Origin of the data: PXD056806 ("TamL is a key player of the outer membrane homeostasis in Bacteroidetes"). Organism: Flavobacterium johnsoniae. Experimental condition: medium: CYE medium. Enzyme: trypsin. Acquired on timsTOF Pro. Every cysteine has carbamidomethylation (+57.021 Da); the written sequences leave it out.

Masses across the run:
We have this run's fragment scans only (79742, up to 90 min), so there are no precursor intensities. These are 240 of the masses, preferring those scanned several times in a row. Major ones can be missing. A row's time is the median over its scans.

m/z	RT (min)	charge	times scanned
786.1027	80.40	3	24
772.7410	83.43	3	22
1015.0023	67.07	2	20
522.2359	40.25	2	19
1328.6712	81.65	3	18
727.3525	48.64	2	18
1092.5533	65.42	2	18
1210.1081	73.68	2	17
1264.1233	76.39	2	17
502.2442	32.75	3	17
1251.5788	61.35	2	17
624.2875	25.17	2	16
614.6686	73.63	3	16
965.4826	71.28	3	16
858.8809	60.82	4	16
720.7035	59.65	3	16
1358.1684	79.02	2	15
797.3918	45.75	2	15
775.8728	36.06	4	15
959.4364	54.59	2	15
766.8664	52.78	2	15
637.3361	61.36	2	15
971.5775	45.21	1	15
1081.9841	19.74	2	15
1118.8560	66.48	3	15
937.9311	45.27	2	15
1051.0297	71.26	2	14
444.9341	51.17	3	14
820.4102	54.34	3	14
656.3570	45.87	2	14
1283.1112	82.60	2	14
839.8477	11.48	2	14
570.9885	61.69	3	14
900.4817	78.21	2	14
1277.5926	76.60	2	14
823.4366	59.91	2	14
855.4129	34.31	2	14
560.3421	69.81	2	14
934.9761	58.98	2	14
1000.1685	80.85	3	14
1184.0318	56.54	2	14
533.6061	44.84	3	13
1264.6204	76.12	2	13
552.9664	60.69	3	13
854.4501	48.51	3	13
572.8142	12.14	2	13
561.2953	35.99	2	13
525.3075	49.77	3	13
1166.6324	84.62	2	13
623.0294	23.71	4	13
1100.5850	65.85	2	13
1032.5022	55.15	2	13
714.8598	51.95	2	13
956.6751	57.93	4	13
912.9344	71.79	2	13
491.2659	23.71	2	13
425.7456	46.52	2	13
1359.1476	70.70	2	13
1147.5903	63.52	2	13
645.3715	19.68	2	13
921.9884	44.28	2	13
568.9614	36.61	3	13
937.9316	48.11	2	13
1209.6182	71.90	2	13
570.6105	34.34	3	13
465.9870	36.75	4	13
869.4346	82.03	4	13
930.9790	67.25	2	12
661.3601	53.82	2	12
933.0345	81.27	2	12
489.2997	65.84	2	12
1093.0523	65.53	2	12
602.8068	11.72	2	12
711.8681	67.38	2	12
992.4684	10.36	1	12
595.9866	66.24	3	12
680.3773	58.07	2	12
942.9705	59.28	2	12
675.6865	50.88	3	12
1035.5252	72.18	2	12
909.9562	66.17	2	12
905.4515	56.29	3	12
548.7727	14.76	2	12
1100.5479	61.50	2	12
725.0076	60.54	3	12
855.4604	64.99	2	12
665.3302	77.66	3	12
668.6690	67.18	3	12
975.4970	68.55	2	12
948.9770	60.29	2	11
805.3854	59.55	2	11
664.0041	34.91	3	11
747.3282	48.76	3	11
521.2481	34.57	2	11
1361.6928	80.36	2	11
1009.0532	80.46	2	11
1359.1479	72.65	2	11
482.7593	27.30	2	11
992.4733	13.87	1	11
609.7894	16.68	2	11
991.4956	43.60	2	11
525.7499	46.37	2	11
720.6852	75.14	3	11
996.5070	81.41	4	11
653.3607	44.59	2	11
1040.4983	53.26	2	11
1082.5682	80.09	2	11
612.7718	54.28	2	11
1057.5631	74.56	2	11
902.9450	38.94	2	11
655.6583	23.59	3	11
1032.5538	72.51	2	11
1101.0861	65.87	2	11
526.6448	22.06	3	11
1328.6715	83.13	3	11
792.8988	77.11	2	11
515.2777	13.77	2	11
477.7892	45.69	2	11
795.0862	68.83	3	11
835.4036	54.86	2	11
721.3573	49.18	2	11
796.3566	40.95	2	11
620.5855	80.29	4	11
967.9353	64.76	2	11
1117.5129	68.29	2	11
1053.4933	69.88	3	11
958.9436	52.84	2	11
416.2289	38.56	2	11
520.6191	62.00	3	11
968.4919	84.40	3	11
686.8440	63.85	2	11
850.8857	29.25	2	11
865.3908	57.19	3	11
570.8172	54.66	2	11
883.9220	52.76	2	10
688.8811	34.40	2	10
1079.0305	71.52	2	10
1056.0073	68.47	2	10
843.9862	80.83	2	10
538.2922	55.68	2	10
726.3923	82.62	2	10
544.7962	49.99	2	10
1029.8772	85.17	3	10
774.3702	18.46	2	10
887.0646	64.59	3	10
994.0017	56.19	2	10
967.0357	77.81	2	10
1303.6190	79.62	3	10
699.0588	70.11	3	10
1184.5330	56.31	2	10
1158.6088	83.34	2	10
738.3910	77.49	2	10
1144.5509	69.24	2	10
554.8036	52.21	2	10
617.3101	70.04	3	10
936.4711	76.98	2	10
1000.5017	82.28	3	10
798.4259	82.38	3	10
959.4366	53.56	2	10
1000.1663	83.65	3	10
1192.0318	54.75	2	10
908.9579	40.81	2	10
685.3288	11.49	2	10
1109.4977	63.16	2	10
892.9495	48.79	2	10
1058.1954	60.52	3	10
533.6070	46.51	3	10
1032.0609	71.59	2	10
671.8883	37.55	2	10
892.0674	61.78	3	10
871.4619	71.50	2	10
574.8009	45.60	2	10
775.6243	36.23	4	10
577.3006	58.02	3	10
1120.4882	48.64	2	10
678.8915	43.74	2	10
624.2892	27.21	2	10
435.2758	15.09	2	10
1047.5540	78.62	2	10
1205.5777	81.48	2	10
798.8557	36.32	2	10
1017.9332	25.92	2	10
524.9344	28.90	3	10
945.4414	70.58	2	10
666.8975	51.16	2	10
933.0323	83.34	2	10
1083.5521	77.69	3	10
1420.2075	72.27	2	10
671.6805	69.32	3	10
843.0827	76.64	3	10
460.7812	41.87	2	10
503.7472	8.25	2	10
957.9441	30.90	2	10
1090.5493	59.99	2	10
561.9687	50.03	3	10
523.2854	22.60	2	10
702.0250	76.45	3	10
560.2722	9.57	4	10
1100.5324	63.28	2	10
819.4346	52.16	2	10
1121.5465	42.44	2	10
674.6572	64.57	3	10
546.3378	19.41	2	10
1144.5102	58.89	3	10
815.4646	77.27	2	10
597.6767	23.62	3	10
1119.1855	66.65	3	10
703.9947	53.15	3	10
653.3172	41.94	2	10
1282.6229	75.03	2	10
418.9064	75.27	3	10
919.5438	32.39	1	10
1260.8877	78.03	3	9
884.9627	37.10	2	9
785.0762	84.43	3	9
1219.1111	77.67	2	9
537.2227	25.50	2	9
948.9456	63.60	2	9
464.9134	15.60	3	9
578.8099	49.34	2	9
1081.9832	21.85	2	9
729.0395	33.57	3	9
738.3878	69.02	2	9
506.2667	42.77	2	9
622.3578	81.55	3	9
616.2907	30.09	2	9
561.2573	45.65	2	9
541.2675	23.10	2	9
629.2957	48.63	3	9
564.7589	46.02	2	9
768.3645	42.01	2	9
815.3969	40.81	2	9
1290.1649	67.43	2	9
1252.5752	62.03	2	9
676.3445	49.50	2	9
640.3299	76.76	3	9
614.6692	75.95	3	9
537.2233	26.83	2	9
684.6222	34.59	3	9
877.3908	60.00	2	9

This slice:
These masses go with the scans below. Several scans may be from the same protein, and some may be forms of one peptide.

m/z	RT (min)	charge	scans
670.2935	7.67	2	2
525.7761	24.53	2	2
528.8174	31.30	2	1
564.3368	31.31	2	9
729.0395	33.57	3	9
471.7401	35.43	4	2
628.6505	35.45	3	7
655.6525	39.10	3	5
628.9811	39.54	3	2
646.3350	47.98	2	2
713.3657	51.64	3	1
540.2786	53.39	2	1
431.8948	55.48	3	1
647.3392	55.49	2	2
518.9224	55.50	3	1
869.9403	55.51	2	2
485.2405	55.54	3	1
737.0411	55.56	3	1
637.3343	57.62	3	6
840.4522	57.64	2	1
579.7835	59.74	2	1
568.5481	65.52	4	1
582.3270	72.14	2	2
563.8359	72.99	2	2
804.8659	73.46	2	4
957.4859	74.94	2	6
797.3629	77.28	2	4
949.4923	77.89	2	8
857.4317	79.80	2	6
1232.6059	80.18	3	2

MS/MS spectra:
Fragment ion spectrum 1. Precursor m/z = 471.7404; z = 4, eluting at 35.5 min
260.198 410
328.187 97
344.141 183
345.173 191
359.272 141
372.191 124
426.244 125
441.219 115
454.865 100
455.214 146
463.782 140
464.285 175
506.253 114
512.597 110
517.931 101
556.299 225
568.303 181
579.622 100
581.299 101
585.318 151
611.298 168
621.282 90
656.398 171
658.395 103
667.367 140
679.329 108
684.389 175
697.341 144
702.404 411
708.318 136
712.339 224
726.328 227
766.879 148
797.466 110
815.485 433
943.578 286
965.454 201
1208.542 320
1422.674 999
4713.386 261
Leading candidate: FSVKPVENEKDTFESK
Probability correct: 90%
Source protein: Aminopeptidase N-like protein peptidase family M1 (Fjoh_3437, A5FEB2)
Peak identities: y3-H2O at 345.17, y15^3+ at 579.62, y5 at 611.30, b6 at 658.40, b12-NH3^2+ at 679.33, y6-H2O at 708.32, y6 at 726.33, y13-H2O^2+ at 766.88, y8-H2O at 965.45, y10-H2O at 1208.54, y12 at 1422.67
Probably co-isolated: KLDDIVIK [z=2] - y2 at 260.20, b5 at 585.32, b6 at 684.39, y6 at 702.40, y7 at 815.49

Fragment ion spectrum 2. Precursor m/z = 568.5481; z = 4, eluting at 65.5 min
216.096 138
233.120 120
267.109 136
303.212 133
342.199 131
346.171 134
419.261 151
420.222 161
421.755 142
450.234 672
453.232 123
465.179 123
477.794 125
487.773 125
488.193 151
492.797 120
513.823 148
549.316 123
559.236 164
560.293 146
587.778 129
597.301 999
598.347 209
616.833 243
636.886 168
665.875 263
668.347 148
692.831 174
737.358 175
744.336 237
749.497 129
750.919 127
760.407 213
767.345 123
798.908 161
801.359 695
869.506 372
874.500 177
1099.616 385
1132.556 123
Leading candidate: GKVEKDVILDPYLGM[+15.9949]FSTSR
Probability correct: 90%
Source protein: Aminopeptidase N-like protein peptidase family M1 (Fjoh_3437, A5FEB2)
Peak identities: y3-NH3 at 346.17, y4 at 450.23, b10^2+ at 549.32, y10^2+ at 587.78, y5 at 597.30, y12-H2O^2+ at 692.83, y7-CH4SO at 737.36, y6 at 744.34, y14-H2O^2+ at 798.91, y7 at 801.36, b8 at 869.51

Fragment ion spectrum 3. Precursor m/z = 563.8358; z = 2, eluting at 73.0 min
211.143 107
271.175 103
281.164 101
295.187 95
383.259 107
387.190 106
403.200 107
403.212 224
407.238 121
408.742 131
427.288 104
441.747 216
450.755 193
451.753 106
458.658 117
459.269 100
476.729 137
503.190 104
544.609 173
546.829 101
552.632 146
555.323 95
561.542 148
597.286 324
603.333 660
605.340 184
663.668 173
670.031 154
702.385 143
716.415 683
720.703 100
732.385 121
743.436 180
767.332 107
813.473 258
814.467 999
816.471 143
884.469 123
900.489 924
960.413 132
Leading candidate: LLSPISLPMR
Probability correct: 99%
Source protein: GldE (gldE, Q9EZL7)
Peak identities: internal-PI at 211.14, y3 at 403.21, y7^2+ at 407.24, y8-H2O^2+ at 441.75, y8^2+ at 450.76, parent-NH3^2+ at 555.32, y5 at 603.33, y6 at 716.42, y7 at 813.47, y8 at 900.49

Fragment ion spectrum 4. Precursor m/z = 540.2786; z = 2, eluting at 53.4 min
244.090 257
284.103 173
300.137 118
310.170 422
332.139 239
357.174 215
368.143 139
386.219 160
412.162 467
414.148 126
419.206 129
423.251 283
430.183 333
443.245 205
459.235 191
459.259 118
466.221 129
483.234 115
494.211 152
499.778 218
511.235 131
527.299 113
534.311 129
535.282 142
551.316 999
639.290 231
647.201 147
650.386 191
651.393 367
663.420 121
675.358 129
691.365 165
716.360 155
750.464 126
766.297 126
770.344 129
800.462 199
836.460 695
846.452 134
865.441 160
Leading candidate: ENWVQIYK
Probability correct: 98%
Source protein: Beta-lactamase (Fjoh_4807, A5FAG4)
Peak identities: b2 at 244.09, y2 at 310.17, b3-H2O at 412.16, y3 at 423.25, b4-H2O at 511.24, y4 at 551.32, b5-H2O at 639.29, y5 at 650.39, y6 at 836.46

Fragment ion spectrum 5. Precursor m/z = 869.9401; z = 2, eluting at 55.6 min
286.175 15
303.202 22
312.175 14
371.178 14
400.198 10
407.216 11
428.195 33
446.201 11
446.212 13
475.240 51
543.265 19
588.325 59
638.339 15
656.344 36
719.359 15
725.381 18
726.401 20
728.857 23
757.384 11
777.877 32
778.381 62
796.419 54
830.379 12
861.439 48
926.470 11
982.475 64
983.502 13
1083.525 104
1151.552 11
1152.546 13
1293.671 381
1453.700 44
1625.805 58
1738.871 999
Leading candidate: IATCPITGEAHLYHR
Probability correct: 99%
Source protein: Large ribosomal subunit protein bL32 (rpmF, A5FM90)
Peak identities: b3 at 286.18, y2 at 312.18, internal-CPI at 371.18, b4-H2O at 428.20, b4 at 446.21, y3 at 475.24, b5 at 543.27, y4 at 588.33, b6-H2O at 638.34, b6 at 656.34, y5 at 725.38, b7 at 757.38, y13^2+ at 777.88, y6 at 796.42, parent-NH3^2+ at 861.44, y8 at 982.48, y9 at 1083.53, b11 at 1151.55, b11 isotope at 1152.55, y11 at 1293.67, y12 at 1453.70, y14 at 1625.81, parent at 1738.87

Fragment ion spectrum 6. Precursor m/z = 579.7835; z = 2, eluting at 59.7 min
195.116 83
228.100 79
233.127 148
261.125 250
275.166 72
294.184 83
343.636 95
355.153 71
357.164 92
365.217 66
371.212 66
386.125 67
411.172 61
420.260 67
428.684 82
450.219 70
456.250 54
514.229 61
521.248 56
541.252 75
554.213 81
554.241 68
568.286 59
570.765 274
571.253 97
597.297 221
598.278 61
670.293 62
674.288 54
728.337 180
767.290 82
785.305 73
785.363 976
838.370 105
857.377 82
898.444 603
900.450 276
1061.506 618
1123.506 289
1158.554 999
Leading candidate: PYLGMFSTSR
Probability correct: 99%
Source protein: Aminopeptidase N-like protein peptidase family M1 (Fjoh_3437, A5FEB2)
Peak identities: a2 at 233.13, b2 at 261.13, y5 at 597.30, y6 at 728.34, y7 at 785.36, y8 at 898.44, y9 at 1061.51, parent at 1158.55

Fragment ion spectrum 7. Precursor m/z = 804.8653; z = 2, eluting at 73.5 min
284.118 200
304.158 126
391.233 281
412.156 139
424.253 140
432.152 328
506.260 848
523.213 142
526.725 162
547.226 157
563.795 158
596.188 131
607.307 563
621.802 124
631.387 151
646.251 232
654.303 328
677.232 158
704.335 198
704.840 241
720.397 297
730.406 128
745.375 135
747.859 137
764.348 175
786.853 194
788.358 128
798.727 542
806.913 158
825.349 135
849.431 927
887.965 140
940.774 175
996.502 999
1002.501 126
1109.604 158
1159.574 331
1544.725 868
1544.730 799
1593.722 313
Leading candidate: NSTM[+15.9949]YFEITDFPK
Probability correct: 99%
Source protein: Aminopeptidase N-like protein peptidase family M1 (Fjoh_3437, A5FEB2)
Peak identities: y3 at 391.23, internal-TM[+15.9949]Y at 412.16, b4-H2O at 432.15, y4 at 506.26, y5 at 607.31, y11^2+ at 704.34, y11^2+ isotope at 704.84, y6 at 720.40, y12^2+ at 747.86, y7 at 849.43, y8 at 996.50, y9 at 1159.57

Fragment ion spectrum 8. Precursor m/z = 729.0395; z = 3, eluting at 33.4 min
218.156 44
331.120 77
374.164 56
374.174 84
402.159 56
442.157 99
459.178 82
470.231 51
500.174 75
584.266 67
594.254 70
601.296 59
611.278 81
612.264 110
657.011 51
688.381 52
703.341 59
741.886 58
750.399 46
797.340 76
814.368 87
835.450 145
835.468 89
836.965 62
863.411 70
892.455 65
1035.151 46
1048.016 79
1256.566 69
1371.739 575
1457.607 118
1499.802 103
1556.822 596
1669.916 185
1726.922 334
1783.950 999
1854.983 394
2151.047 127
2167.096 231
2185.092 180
Leading candidate: TDNAGGLGQPNAASTRPYPVAK
Probability correct: 90%
Source protein: Starch-binding associating with outer membrane (SAMN05444388_11738, A0A1M5VFK1)
Peak identities: b3 at 331.12, a4 at 374.16, b4 at 402.16, b5-NH3 at 442.16, b5 at 459.18, b7-H2O at 611.28, b7-NH3 at 612.26, y20^3+ at 657.01, y14-NH3^2+ at 741.89, y14^2+ at 750.40, b9-NH3 at 797.34, b9 at 814.37, y16^2+ at 835.45, y13 at 1371.74, y14 at 1499.80, y15 at 1556.82, y16 at 1669.92, y17 at 1726.92, y18 at 1783.95, y19 at 1854.98, parent at 2185.09

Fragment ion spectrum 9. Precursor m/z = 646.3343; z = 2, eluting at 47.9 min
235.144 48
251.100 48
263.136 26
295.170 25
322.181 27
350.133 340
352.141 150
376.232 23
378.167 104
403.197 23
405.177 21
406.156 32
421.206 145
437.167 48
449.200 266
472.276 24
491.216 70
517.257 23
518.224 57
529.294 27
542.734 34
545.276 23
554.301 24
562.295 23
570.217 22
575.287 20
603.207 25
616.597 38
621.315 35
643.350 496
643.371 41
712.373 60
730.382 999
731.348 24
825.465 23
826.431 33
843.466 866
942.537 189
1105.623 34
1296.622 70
Leading candidate: ADYVISPNGISR
Probability correct: 90%
Source protein: Starch-binding associating with outer membrane (SAMN05444388_11738, A0A1M5VFK1)
Peak identities: internal-YV-CO at 235.14, internal-YV at 263.14, y6^2+ at 322.18, b3 at 350.13, internal-DYV at 378.17, a4 at 421.21, b4 at 449.20, b5 at 562.30, y6 at 643.35, y7-H2O at 712.37, y7 at 730.38, y8-H2O at 825.47, y8-NH3 at 826.43, y8 at 843.47, y9 at 942.54

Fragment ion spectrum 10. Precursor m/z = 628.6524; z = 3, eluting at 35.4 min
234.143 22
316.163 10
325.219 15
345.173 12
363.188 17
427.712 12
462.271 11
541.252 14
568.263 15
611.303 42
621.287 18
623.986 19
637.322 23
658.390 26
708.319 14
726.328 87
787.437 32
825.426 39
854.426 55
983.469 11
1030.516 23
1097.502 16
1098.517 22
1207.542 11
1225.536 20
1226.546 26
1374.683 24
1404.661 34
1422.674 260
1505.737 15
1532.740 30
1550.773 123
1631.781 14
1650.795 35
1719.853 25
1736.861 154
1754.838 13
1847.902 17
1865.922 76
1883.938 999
Same neutral mass as scan 1, in a different charge state and at about the same time. Shared peaks include that scan's b6, y5, y6 and y12.
Leading candidate: FSVKPVENEKDTFESK
Probability correct: 99%
Source protein: Aminopeptidase N-like protein peptidase family M1 (Fjoh_3437, A5FEB2)
Peak identities: y2 at 234.14, b3-H2O at 316.16, y3-H2O at 345.17, y3 at 363.19, y7^2+ at 427.71, b4 at 462.27, y5 at 611.30, b11^2+ at 637.32, b6 at 658.39, y6-H2O at 708.32, y6 at 726.33, b7 at 787.44, y14^2+ at 825.43, y7 at 854.43, y8 at 983.47, b9 at 1030.52, y9 at 1097.50, y10 at 1226.55, b12 at 1374.68, y12-H2O at 1404.66, y12 at 1422.67, y13-H2O at 1532.74, y13 at 1550.77, b14 at 1650.80, y15 at 1736.86, parent at 1883.94

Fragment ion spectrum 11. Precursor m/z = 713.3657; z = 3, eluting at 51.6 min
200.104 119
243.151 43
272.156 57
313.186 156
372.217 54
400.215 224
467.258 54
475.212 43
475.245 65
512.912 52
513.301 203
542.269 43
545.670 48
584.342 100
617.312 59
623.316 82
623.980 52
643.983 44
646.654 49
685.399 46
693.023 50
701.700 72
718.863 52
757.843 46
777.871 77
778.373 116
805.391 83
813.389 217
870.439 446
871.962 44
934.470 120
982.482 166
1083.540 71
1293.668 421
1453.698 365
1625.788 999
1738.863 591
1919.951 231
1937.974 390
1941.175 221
Compared with scan 5, the neutral mass is about 399.21 Da heavier. Shared peaks include that scan's y3, y8, y9, y11, y12, y13^2+ and y14. Moved by the same mass: that scan's b3 to 685.40 (b7 here).
Leading candidate: TVAQIATCPITGEAHLYHR
Probability correct: 99%
Source protein: Large ribosomal subunit protein bL32 (rpmF, A5FM90)
Peak identities: internal-AQ at 200.10, b3 at 272.16, internal-AQI at 313.19, b4 at 400.22, y3 at 475.25, b5 at 513.30, y9^2+ at 542.27, b6 at 584.34, y17^3+ at 646.65, b7 at 685.40, y13^2+ at 777.87, y13^2+ isotope at 778.37, y14^2+ at 813.39, y8 at 982.48, y9 at 1083.54, y11 at 1293.67, y12 at 1453.70, y14 at 1625.79, y15 at 1738.86, y17-H2O at 1919.95, y17 at 1937.97

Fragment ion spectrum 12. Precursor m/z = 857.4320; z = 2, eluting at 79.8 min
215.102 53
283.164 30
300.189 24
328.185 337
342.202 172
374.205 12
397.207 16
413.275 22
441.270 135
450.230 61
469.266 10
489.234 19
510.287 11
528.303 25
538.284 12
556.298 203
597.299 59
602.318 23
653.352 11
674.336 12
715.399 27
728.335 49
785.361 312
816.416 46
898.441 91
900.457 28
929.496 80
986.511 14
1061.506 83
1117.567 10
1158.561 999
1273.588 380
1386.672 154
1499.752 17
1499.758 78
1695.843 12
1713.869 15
Against scan 6, this peptide measures about 555.30 Da heavier. Recurring here: scan 6's y5, y6, y7, y8 and y9. Shifted by that mass: that scan's b2 to 816.42 (b7 here).
Leading candidate: DVILDPYLGMFSTSR
Probability correct: 99%
Source protein: Aminopeptidase N-like protein peptidase family M1 (Fjoh_3437, A5FEB2)
Peak identities: b2 at 215.10, a3 at 300.19, b3 at 328.19, internal-ILD at 342.20, internal-PYL at 374.21, a4 at 413.28, b4 at 441.27, y4 at 450.23, internal-LDPY at 489.23, a5 at 528.30, b5-H2O at 538.28, b5 at 556.30, y5 at 597.30, b6 at 653.35, y6 at 728.34, y7 at 785.36, b7 at 816.42, y8 at 898.44, b8 at 929.50, b9 at 986.51, y9 at 1061.51, b10 at 1117.57, y10 at 1158.56, y11 at 1273.59, y12 at 1386.67, y13 at 1499.76

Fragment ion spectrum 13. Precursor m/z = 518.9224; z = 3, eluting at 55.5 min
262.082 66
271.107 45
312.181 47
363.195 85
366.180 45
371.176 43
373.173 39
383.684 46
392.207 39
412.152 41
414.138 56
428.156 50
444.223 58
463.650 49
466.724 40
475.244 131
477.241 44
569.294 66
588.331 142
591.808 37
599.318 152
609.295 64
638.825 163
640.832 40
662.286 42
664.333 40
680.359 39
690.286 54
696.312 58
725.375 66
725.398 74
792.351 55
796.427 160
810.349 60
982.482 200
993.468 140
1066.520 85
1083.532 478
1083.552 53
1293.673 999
Relative to scan 5, the neutral mass is about 184.12 Da lighter. Shared peaks include that scan's y2, y3, y4, y5, y6, y8, y9 and y11.
Leading candidate: TCPITGEAHLYHR
Probability correct: 99%
Source protein: Large ribosomal subunit protein bL32 (rpmF, A5FM90)
Peak identities: b2 at 262.08, y2 at 312.18, y5^2+ at 363.20, internal-CPI at 371.18, y3 at 475.24, internal-PITGEA at 569.29, y4 at 588.33, y11-NH3^2+ at 638.83, y5 at 725.38, y6 at 796.43, y8 at 982.48, y9-NH3 at 1066.52, y9 at 1083.53, y11 at 1293.67

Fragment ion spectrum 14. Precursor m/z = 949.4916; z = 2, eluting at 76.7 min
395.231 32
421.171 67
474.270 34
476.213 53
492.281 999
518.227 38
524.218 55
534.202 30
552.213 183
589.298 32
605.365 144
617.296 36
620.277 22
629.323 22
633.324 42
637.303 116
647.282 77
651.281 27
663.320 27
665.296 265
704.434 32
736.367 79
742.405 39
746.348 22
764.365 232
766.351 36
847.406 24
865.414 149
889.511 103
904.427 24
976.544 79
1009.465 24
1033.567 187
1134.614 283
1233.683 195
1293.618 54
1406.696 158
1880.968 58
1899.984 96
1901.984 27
Leading candidate: TGFDMIVTGSGQVIPFTK
Probability correct: 99%
Source protein: Aminopeptidase N-like protein peptidase family M1 (Fjoh_3437, A5FEB2)
Peak identities: y3 at 395.23, b4 at 421.17, y4-H2O at 474.27, y4 at 492.28, a5 at 524.22, b5-H2O at 534.20, b5 at 552.21, y5 at 605.37, a6 at 637.30, b6-H2O at 647.28, b6 at 665.30, y6 at 704.43, a7 at 736.37, b7-H2O at 746.35, b7 at 764.37, b8-H2O at 847.41, b8 at 865.41, y8 at 889.51, b9-H2O at 904.43, y9 at 976.54, b10 at 1009.47, y10 at 1033.57, y11 at 1134.61, y12 at 1233.68, b13 at 1293.62, b14 at 1406.70

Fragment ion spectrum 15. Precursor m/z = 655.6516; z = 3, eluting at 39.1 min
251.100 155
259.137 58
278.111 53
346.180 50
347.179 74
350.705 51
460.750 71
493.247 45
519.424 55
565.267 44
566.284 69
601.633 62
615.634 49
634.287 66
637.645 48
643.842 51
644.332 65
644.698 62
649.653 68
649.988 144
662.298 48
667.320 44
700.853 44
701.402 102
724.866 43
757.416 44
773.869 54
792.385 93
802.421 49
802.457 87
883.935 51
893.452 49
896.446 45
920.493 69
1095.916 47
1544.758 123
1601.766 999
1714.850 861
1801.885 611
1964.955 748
Leading candidate: YSIGGSNYGQHTPEVVTR
Probability correct: 90%
Source protein: Starch-binding associating with outer membrane (SAMN05444388_11738, A0A1M5VFK1)
Peak identities: b2 at 251.10, y2-NH3 at 259.14, b3-H2O at 346.18, y6^2+ at 350.71, y8-H2O^2+ at 460.75, b6 at 565.27, parent-H2O^3+ at 649.65, parent-NH3^3+ at 649.99, y12^2+ at 700.85, y15-H2O^2+ at 792.39, y8-H2O at 920.49, y14 at 1544.76, y15 at 1601.77, y16 at 1714.85, y17 at 1801.89, parent at 1964.96

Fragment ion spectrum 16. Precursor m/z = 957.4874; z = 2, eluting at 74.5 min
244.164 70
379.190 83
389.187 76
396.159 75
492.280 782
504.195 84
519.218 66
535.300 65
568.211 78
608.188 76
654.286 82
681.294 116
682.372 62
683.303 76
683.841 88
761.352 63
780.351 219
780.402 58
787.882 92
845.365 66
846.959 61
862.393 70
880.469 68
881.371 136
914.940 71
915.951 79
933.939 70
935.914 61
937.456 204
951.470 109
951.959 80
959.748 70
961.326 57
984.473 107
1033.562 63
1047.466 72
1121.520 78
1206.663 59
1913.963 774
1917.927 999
Against scan 14, this peptide measures about 15.99 Da heavier. Shared peaks include scan 14's y4 and y10. Shifted by that mass: scan 14's b5 to 568.21, b6 to 681.29, b7 to 780.35.
Leading candidate: TGFDM[+15.9949]IVTGSGQVIPFTK
Probability correct: 90%
Source protein: Aminopeptidase N-like protein peptidase family M1 (Fjoh_3437, A5FEB2)
Peak identities: y4 at 492.28, b5 at 568.21, b6 at 681.29, b7 at 780.35, y10 at 1033.56, parent at 1913.96

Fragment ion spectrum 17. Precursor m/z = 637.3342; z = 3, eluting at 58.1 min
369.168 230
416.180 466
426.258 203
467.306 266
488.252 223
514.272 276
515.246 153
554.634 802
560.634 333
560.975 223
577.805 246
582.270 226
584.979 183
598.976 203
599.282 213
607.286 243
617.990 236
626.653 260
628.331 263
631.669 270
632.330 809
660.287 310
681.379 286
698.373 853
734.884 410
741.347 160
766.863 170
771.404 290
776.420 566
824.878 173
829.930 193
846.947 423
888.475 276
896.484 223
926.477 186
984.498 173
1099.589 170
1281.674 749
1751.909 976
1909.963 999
Leading candidate: TEQGVIQGLTSHYAHLR
Probability correct: 90%
Source protein: Starch-binding associating with outer membrane (SAMN05444388_11738, A0A1M5VFK1)
Peak identities: b4 at 416.18, b5 at 515.25, y15^3+ at 560.63, y10^2+ at 577.81, b6 at 628.33, parent-NH3^3+ at 631.67, y12^2+ at 698.37, y14^2+ at 776.42, b9 at 926.48, y8 at 984.50

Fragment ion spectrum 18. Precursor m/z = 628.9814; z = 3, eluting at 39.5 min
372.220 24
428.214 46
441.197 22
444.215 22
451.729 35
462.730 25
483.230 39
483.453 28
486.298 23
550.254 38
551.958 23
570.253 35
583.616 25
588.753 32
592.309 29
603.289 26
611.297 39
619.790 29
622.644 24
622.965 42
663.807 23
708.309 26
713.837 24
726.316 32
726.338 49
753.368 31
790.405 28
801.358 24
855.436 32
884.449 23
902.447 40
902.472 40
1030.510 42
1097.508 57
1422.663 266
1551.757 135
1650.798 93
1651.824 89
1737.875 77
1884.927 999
Leading candidate: FSVKPVENEKDTFESK at M+1
Probability correct: 50%
Lower-ranked matches: FSVKPVEN[+0.9840]EKDTFESK, probability 15%; anything else, probability 35%
A deamidated peptide is hard to tell from a heavier isotope of the unmodified one.
Source protein: Aminopeptidase N-like protein peptidase family M1 (Fjoh_3437, A5FEB2), if the peptide is right
Peak identities, assuming the first: y8-H2O^2+ at 483.23, y5 at 611.30, parent-H2O^3+ at 622.64, parent-NH3^3+ at 622.97, y6-H2O at 708.31, y6 at 726.34, b8-NH3 at 884.45, b9 at 1030.51, y9 at 1097.51, y12 at 1422.66, b14 at 1650.80

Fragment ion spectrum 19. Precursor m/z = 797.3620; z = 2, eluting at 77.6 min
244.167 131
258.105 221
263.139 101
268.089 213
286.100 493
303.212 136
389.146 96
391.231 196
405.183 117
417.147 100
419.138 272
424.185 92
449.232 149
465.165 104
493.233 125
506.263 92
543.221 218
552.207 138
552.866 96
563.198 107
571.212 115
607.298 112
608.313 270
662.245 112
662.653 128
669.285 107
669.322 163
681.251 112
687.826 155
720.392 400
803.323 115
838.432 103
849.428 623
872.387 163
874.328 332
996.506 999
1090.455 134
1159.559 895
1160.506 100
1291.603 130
Compared with scan 7, this peptide measures about 15.01 Da lighter. Recurring here: scan 7's y3, y4, y5, y6, y7, y8 and y9.
Leading candidate: N[+0.9840]STMYFEITDFPK
Probability correct: 98%
Source protein: Aminopeptidase N-like protein peptidase family M1 (Fjoh_3437, A5FEB2)
Peak identities: y2 at 244.17, b3-H2O at 286.10, y3 at 391.23, b4-H2O at 417.15, y4 at 506.26, y5 at 607.30, y11-NH3^2+ at 687.83, y6 at 720.39, y7 at 849.43, b7 at 874.33, y8 at 996.51, y9 at 1159.56

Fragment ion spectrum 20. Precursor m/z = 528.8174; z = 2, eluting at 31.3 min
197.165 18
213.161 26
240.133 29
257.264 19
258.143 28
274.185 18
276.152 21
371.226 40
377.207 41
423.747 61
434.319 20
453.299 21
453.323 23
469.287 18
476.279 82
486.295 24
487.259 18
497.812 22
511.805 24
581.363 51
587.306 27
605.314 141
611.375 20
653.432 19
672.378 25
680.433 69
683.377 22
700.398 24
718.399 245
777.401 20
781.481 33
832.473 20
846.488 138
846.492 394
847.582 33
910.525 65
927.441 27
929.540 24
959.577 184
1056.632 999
Leading candidate: PLKIEVTEK
Probability correct: 99%
Source protein: Aminopeptidase N-like protein peptidase family M1 (Fjoh_3437, A5FEB2)
Peak identities: y2-H2O at 258.14, y2 at 276.15, internal-KIE at 371.23, y3 at 377.21, y7^2+ at 423.75, b4-H2O at 434.32, b5 at 581.36, y5-H2O at 587.31, y5 at 605.31, b6 at 680.43, y6 at 718.40, b7 at 781.48, y7 at 846.49, b8 at 910.53, y8 at 959.58, parent at 1056.63

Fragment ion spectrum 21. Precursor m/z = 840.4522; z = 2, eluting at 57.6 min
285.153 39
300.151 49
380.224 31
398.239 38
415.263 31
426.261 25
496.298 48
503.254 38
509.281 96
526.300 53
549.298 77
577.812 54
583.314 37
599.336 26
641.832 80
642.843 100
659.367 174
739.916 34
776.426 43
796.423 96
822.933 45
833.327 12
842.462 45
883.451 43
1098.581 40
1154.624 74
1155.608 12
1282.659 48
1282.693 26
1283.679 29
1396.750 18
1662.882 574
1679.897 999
Compared with scan 17, this peptide measures about 230.09 Da lighter. Shared peaks include scan 17's y10^2+ and y14^2+. Moved by the same mass: that scan's b5 to 285.15 (b3 here), b6 to 398.24 (b4 here).
Leading candidate: QGVIQGLTSHYAHLR
Probability correct: 99%
Source protein: Starch-binding associating with outer membrane (SAMN05444388_11738, A0A1M5VFK1)
Peak identities: b3 at 285.15, b4-H2O at 380.22, b4 at 398.24, y4 at 496.30, b5-NH3 at 509.28, b5 at 526.30, y9^2+ at 549.30, y10^2+ at 577.81, b6 at 583.31, y11^2+ at 641.83, y5 at 659.37, y14^2+ at 776.43, y6 at 796.42, y7 at 883.45, y10 at 1154.62, y11 at 1282.66, parent at 1679.90

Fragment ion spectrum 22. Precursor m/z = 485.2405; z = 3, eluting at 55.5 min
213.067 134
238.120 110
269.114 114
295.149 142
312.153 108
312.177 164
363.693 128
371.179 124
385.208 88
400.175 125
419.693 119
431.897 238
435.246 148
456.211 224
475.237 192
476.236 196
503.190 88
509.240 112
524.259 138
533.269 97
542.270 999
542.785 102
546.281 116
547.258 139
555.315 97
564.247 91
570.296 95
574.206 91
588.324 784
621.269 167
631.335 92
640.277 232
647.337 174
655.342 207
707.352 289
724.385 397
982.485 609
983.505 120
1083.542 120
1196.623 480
Compared with scan 13, this peptide measures about 101.05 Da lighter. Recurring here: that scan's y2, y3, y4, y8 and y9.
Leading candidate: CPITGEAHLYHR
Probability correct: 99%
Source protein: Large ribosomal subunit protein bL32 (rpmF, A5FM90)
Peak identities: y3^2+ at 238.12, y2-NH3 at 295.15, y2 at 312.18, b3 at 371.18, y11^3+ at 431.90, y3 at 475.24, y9-H2O^2+ at 533.27, y9^2+ at 542.27, y4 at 588.32, b6-H2O at 640.28, y11^2+ at 647.34, y8 at 982.49, y9 at 1083.54, y10 at 1196.62

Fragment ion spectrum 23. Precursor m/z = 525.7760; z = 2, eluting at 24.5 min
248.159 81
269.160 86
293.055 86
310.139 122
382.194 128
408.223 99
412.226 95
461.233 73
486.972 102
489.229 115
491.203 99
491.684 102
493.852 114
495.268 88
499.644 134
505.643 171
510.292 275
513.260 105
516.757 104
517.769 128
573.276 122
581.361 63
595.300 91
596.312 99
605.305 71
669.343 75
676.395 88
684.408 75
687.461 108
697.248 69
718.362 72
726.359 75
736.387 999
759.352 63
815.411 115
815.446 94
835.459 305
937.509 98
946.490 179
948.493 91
Leading candidate: NTVPEVYTK
Probability correct: 99%
Source protein: Starch-binding associating with outer membrane (SAMN05444388_11738, A0A1M5VFK1)
Peak identities: y2 at 248.16, b4 at 412.23, y4 at 510.29, y6 at 736.39, y7 at 835.46

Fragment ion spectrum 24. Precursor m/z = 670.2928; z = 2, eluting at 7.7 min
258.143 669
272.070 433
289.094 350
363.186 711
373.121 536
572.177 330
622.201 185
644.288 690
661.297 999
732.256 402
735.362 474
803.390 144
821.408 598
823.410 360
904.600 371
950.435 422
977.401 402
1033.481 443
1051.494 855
Leading candidate: CQTESSGNISEK
Probability correct: 90%
Source protein: Probable nicotinate-nucleotide pyrophosphorylase [carboxylating] (SAMN05444388_10488, A0A1M5M8Y1)
Peak identities: y2-H2O at 258.14, b2-NH3 at 272.07, b2 at 289.09, y3 at 363.19, b3-NH3 at 373.12, parent-H2O^2+ at 661.30, b7-H2O at 732.26, y8-H2O at 803.39, y8 at 821.41, y9 at 950.44, b9 at 977.40, y10-H2O at 1033.48, y10 at 1051.49

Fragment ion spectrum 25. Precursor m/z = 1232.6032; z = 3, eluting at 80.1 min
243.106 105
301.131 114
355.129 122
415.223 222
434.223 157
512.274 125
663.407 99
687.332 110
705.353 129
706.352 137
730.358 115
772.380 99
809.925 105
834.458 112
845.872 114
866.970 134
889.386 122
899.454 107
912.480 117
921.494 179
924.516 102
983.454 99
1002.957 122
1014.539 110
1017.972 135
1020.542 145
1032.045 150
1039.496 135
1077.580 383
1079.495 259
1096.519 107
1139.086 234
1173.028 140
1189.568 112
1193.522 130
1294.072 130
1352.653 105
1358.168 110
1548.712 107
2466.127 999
Leading candidate: SDVLWNNSYNDINTASGIIENGAAVGVSSSLIAESK
Probability correct: 90%
Source protein: Starch-binding associating with outer membrane (SAMN05444388_11738, A0A1M5VFK1)
Peak identities: b4 at 415.22, y4 at 434.22, y17^2+ at 809.93, y8 at 834.46, y9 at 921.49, y10 at 1020.54, y11 at 1077.58, b9 at 1079.50, b10 at 1193.52

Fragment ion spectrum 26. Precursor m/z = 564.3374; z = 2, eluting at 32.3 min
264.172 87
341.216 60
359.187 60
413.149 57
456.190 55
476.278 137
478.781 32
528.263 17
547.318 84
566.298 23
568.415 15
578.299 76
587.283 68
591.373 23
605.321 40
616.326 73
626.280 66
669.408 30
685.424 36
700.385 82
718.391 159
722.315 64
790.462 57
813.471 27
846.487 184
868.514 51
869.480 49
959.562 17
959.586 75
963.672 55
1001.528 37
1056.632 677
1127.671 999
Relative to scan 20, this peptide measures about 71.04 Da heavier. The peaks in common include that scan's y5, y6, y7 and y8.
Leading candidate: APLKIEVTEK
Probability correct: 99%
Source protein: Aminopeptidase N-like protein peptidase family M1 (Fjoh_3437, A5FEB2)
Peak identities: b3-H2O at 264.17, y3-H2O at 359.19, y4 at 476.28, y5 at 605.32, y6-H2O at 700.39, y6 at 718.39, y7 at 846.49, y8 at 959.59, y9 at 1056.63, parent at 1127.67

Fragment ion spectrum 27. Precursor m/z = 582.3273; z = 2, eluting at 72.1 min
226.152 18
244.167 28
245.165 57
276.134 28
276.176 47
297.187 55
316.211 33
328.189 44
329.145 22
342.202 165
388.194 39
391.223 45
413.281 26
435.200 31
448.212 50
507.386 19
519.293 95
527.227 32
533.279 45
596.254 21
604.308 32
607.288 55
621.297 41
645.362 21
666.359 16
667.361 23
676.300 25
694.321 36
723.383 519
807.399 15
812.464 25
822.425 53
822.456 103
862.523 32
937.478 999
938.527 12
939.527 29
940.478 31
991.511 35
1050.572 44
Leading candidate: IIDVGFGFAPK
Probability correct: 99%
Source protein: DUF4421 domain-containing protein (SAMN05444388_108129, A0A1M5RFH8)
Peak identities: y2 at 244.17, internal-GFA at 276.13, internal-IDV at 328.19, b3 at 342.20, y5 at 519.29, b6 at 645.36, y6 at 666.36, y7 at 723.38, y8 at 822.46, y9 at 937.48, y10 at 1050.57

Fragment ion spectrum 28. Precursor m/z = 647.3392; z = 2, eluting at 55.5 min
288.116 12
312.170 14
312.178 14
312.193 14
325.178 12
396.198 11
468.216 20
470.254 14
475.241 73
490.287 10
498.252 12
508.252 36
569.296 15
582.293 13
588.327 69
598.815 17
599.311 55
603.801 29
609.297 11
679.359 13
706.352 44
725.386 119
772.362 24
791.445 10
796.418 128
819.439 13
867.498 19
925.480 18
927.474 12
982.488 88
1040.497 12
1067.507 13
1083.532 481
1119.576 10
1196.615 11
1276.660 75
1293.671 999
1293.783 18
Against scan 22, this peptide measures about 160.04 Da lighter. The peaks in common include that scan's y2, y3, y4, y9 and y10.
Leading candidate: PITGEAHLYHR
Probability correct: 99%
Source protein: Large ribosomal subunit protein bL32 (rpmF, A5FM90)
Peak identities: y2 at 312.18, b3 at 312.19, y3 at 475.24, b5 at 498.25, b6 at 569.30, y4 at 588.33, y10^2+ at 598.82, b7 at 706.35, y5 at 725.39, a8 at 791.45, y6 at 796.42, b8 at 819.44, y7 at 925.48, b9 at 982.49, y9 at 1083.53, b10 at 1119.58, y10 at 1196.62, parent at 1293.67

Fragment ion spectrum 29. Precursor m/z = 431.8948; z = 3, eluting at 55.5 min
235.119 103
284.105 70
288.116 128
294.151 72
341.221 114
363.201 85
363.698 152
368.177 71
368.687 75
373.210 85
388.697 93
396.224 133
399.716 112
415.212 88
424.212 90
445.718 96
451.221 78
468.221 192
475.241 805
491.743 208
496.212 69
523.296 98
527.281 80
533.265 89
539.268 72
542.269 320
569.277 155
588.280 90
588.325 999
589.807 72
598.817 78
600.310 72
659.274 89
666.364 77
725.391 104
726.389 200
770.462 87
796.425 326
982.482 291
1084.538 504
The same neutral mass as scan 28, in a different charge state and at about the same time. The peaks in common include scan 28's b9, y3, y4, y5, y6 and y10^2+.
Leading candidate: PITGEAHLYHR
Probability correct: 99%
Source protein: Large ribosomal subunit protein bL32 (rpmF, A5FM90)
Peak identities: internal-TGE at 288.12, y5^2+ at 363.20, y3 at 475.24, y8^2+ at 491.74, y9-H2O^2+ at 533.27, y9^2+ at 542.27, y4 at 588.33, y10-H2O^2+ at 589.81, y10^2+ at 598.82, y5 at 725.39, y6 at 796.43, b9 at 982.48

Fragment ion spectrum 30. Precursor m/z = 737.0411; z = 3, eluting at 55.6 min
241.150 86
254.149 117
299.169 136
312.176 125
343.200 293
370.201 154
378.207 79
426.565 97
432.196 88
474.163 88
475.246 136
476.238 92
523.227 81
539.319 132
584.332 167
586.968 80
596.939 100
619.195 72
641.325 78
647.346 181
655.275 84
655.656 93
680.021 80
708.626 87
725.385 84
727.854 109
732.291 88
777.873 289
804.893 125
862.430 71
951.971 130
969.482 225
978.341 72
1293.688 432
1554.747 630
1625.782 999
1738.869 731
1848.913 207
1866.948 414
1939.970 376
Relative to scan 11, the neutral mass is about 71.03 Da heavier. Recurring here: scan 11's y3, y11, y13^2+, y14 and y15. Shifted by that mass: scan 11's b5 to 584.33 (b6 here).
Leading candidate: ATVAQIATCPITGEAHLYHR
Probability correct: 90%
Source protein: Large ribosomal subunit protein bL32 (rpmF, A5FM90)
Peak identities: b3-H2O at 254.15, internal-VAQ at 299.17, y2 at 312.18, b4 at 343.20, y3 at 475.25, b6 at 584.33, y11^2+ at 647.35, y5 at 725.39, y13^2+ at 777.87, y14-NH3^2+ at 804.89, y17^2+ at 969.48, y11 at 1293.69, y13 at 1554.75, y14 at 1625.78, y15 at 1738.87, y16-H2O at 1848.91, y16 at 1866.95

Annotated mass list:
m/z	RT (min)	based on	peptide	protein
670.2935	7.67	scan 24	CQTESSGNISEK	Probable nicotinate-nucleotide pyrophosphorylase [carboxylating] (A0A1M5M8Y1)
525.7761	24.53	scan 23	NTVPEVYTK	Starch-binding associating with outer membrane (A0A1M5VFK1)
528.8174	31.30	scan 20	PLKIEVTEK	Aminopeptidase N-like protein peptidase family M1 (A5FEB2)
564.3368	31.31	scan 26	APLKIEVTEK	Aminopeptidase N-like protein peptidase family M1 (A5FEB2)
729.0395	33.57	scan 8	TDNAGGLGQPNAASTRPYPVAK	Starch-binding associating with outer membrane (A0A1M5VFK1)
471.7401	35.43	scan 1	FSVKPVENEKDTFESK	Aminopeptidase N-like protein peptidase family M1 (A5FEB2)
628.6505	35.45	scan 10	FSVKPVENEKDTFESK	Aminopeptidase N-like protein peptidase family M1 (A5FEB2)
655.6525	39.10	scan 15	YSIGGSNYGQHTPEVVTR	Starch-binding associating with outer membrane (A0A1M5VFK1)
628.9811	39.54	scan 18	FSVKPVENEKDTFESK at M+1 (only a guess)	Aminopeptidase N-like protein peptidase family M1 (A5FEB2), if the peptide is right
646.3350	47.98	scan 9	ADYVISPNGISR	Starch-binding associating with outer membrane (A0A1M5VFK1)
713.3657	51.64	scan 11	TVAQIATCPITGEAHLYHR	rpmF
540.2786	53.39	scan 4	ENWVQIYK	Beta-lactamase (A5FAG4)
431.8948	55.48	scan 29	PITGEAHLYHR	rpmF
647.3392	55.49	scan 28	PITGEAHLYHR	rpmF
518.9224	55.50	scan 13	TCPITGEAHLYHR	rpmF
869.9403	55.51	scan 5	IATCPITGEAHLYHR	rpmF
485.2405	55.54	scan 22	CPITGEAHLYHR	rpmF
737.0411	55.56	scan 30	ATVAQIATCPITGEAHLYHR	rpmF
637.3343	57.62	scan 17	TEQGVIQGLTSHYAHLR	Starch-binding associating with outer membrane (A0A1M5VFK1)
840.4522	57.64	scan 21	QGVIQGLTSHYAHLR	Starch-binding associating with outer membrane (A0A1M5VFK1)
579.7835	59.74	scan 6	PYLGMFSTSR	Aminopeptidase N-like protein peptidase family M1 (A5FEB2)
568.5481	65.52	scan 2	GKVEKDVILDPYLGM[+15.9949]FSTSR	Aminopeptidase N-like protein peptidase family M1 (A5FEB2)
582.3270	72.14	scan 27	IIDVGFGFAPK	DUF4421 domain-containing protein (A0A1M5RFH8)
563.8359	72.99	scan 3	LLSPISLPMR	gldE
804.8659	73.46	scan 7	NSTM[+15.9949]YFEITDFPK	Aminopeptidase N-like protein peptidase family M1 (A5FEB2)
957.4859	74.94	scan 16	TGFDM[+15.9949]IVTGSGQVIPFTK	Aminopeptidase N-like protein peptidase family M1 (A5FEB2)
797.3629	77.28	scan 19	N[+0.9840]STMYFEITDFPK	Aminopeptidase N-like protein peptidase family M1 (A5FEB2)
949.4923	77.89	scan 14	TGFDMIVTGSGQVIPFTK	Aminopeptidase N-like protein peptidase family M1 (A5FEB2)
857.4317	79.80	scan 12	DVILDPYLGMFSTSR	Aminopeptidase N-like protein peptidase family M1 (A5FEB2)
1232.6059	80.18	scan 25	SDVLWNNSYNDINTASGIIENGAAVGVSSSLIAESK	Starch-binding associating with outer membrane (A0A1M5VFK1)

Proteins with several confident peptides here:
- Scans 1, 2, 6, 7, 10, 12, 14, 16, 19, 20 and 26: 8 peptides of Aminopeptidase N-like protein peptidase family M1 (Fjoh_3437, A5FEB2). These scans cover residues 667-725 and 738-755 of its 756 residues. Scan 18 may belong here too.
- Scans 5, 11, 13, 22, 28, 29 and 30: 6 peptides of Large ribosomal subunit protein bL32 (rpmF, A5FM90). These scans cover residues 22-41 of its 64 residues.
- Scans 8, 9, 15, 17, 21, 23 and 25: 7 peptides of Starch-binding associating with outer membrane (SAMN05444388_11738, A0A1M5VFK1). These scans cover residues 41-57, 104-139, 178-186, 451-462, 476-497 and 595-612 of its 646 residues.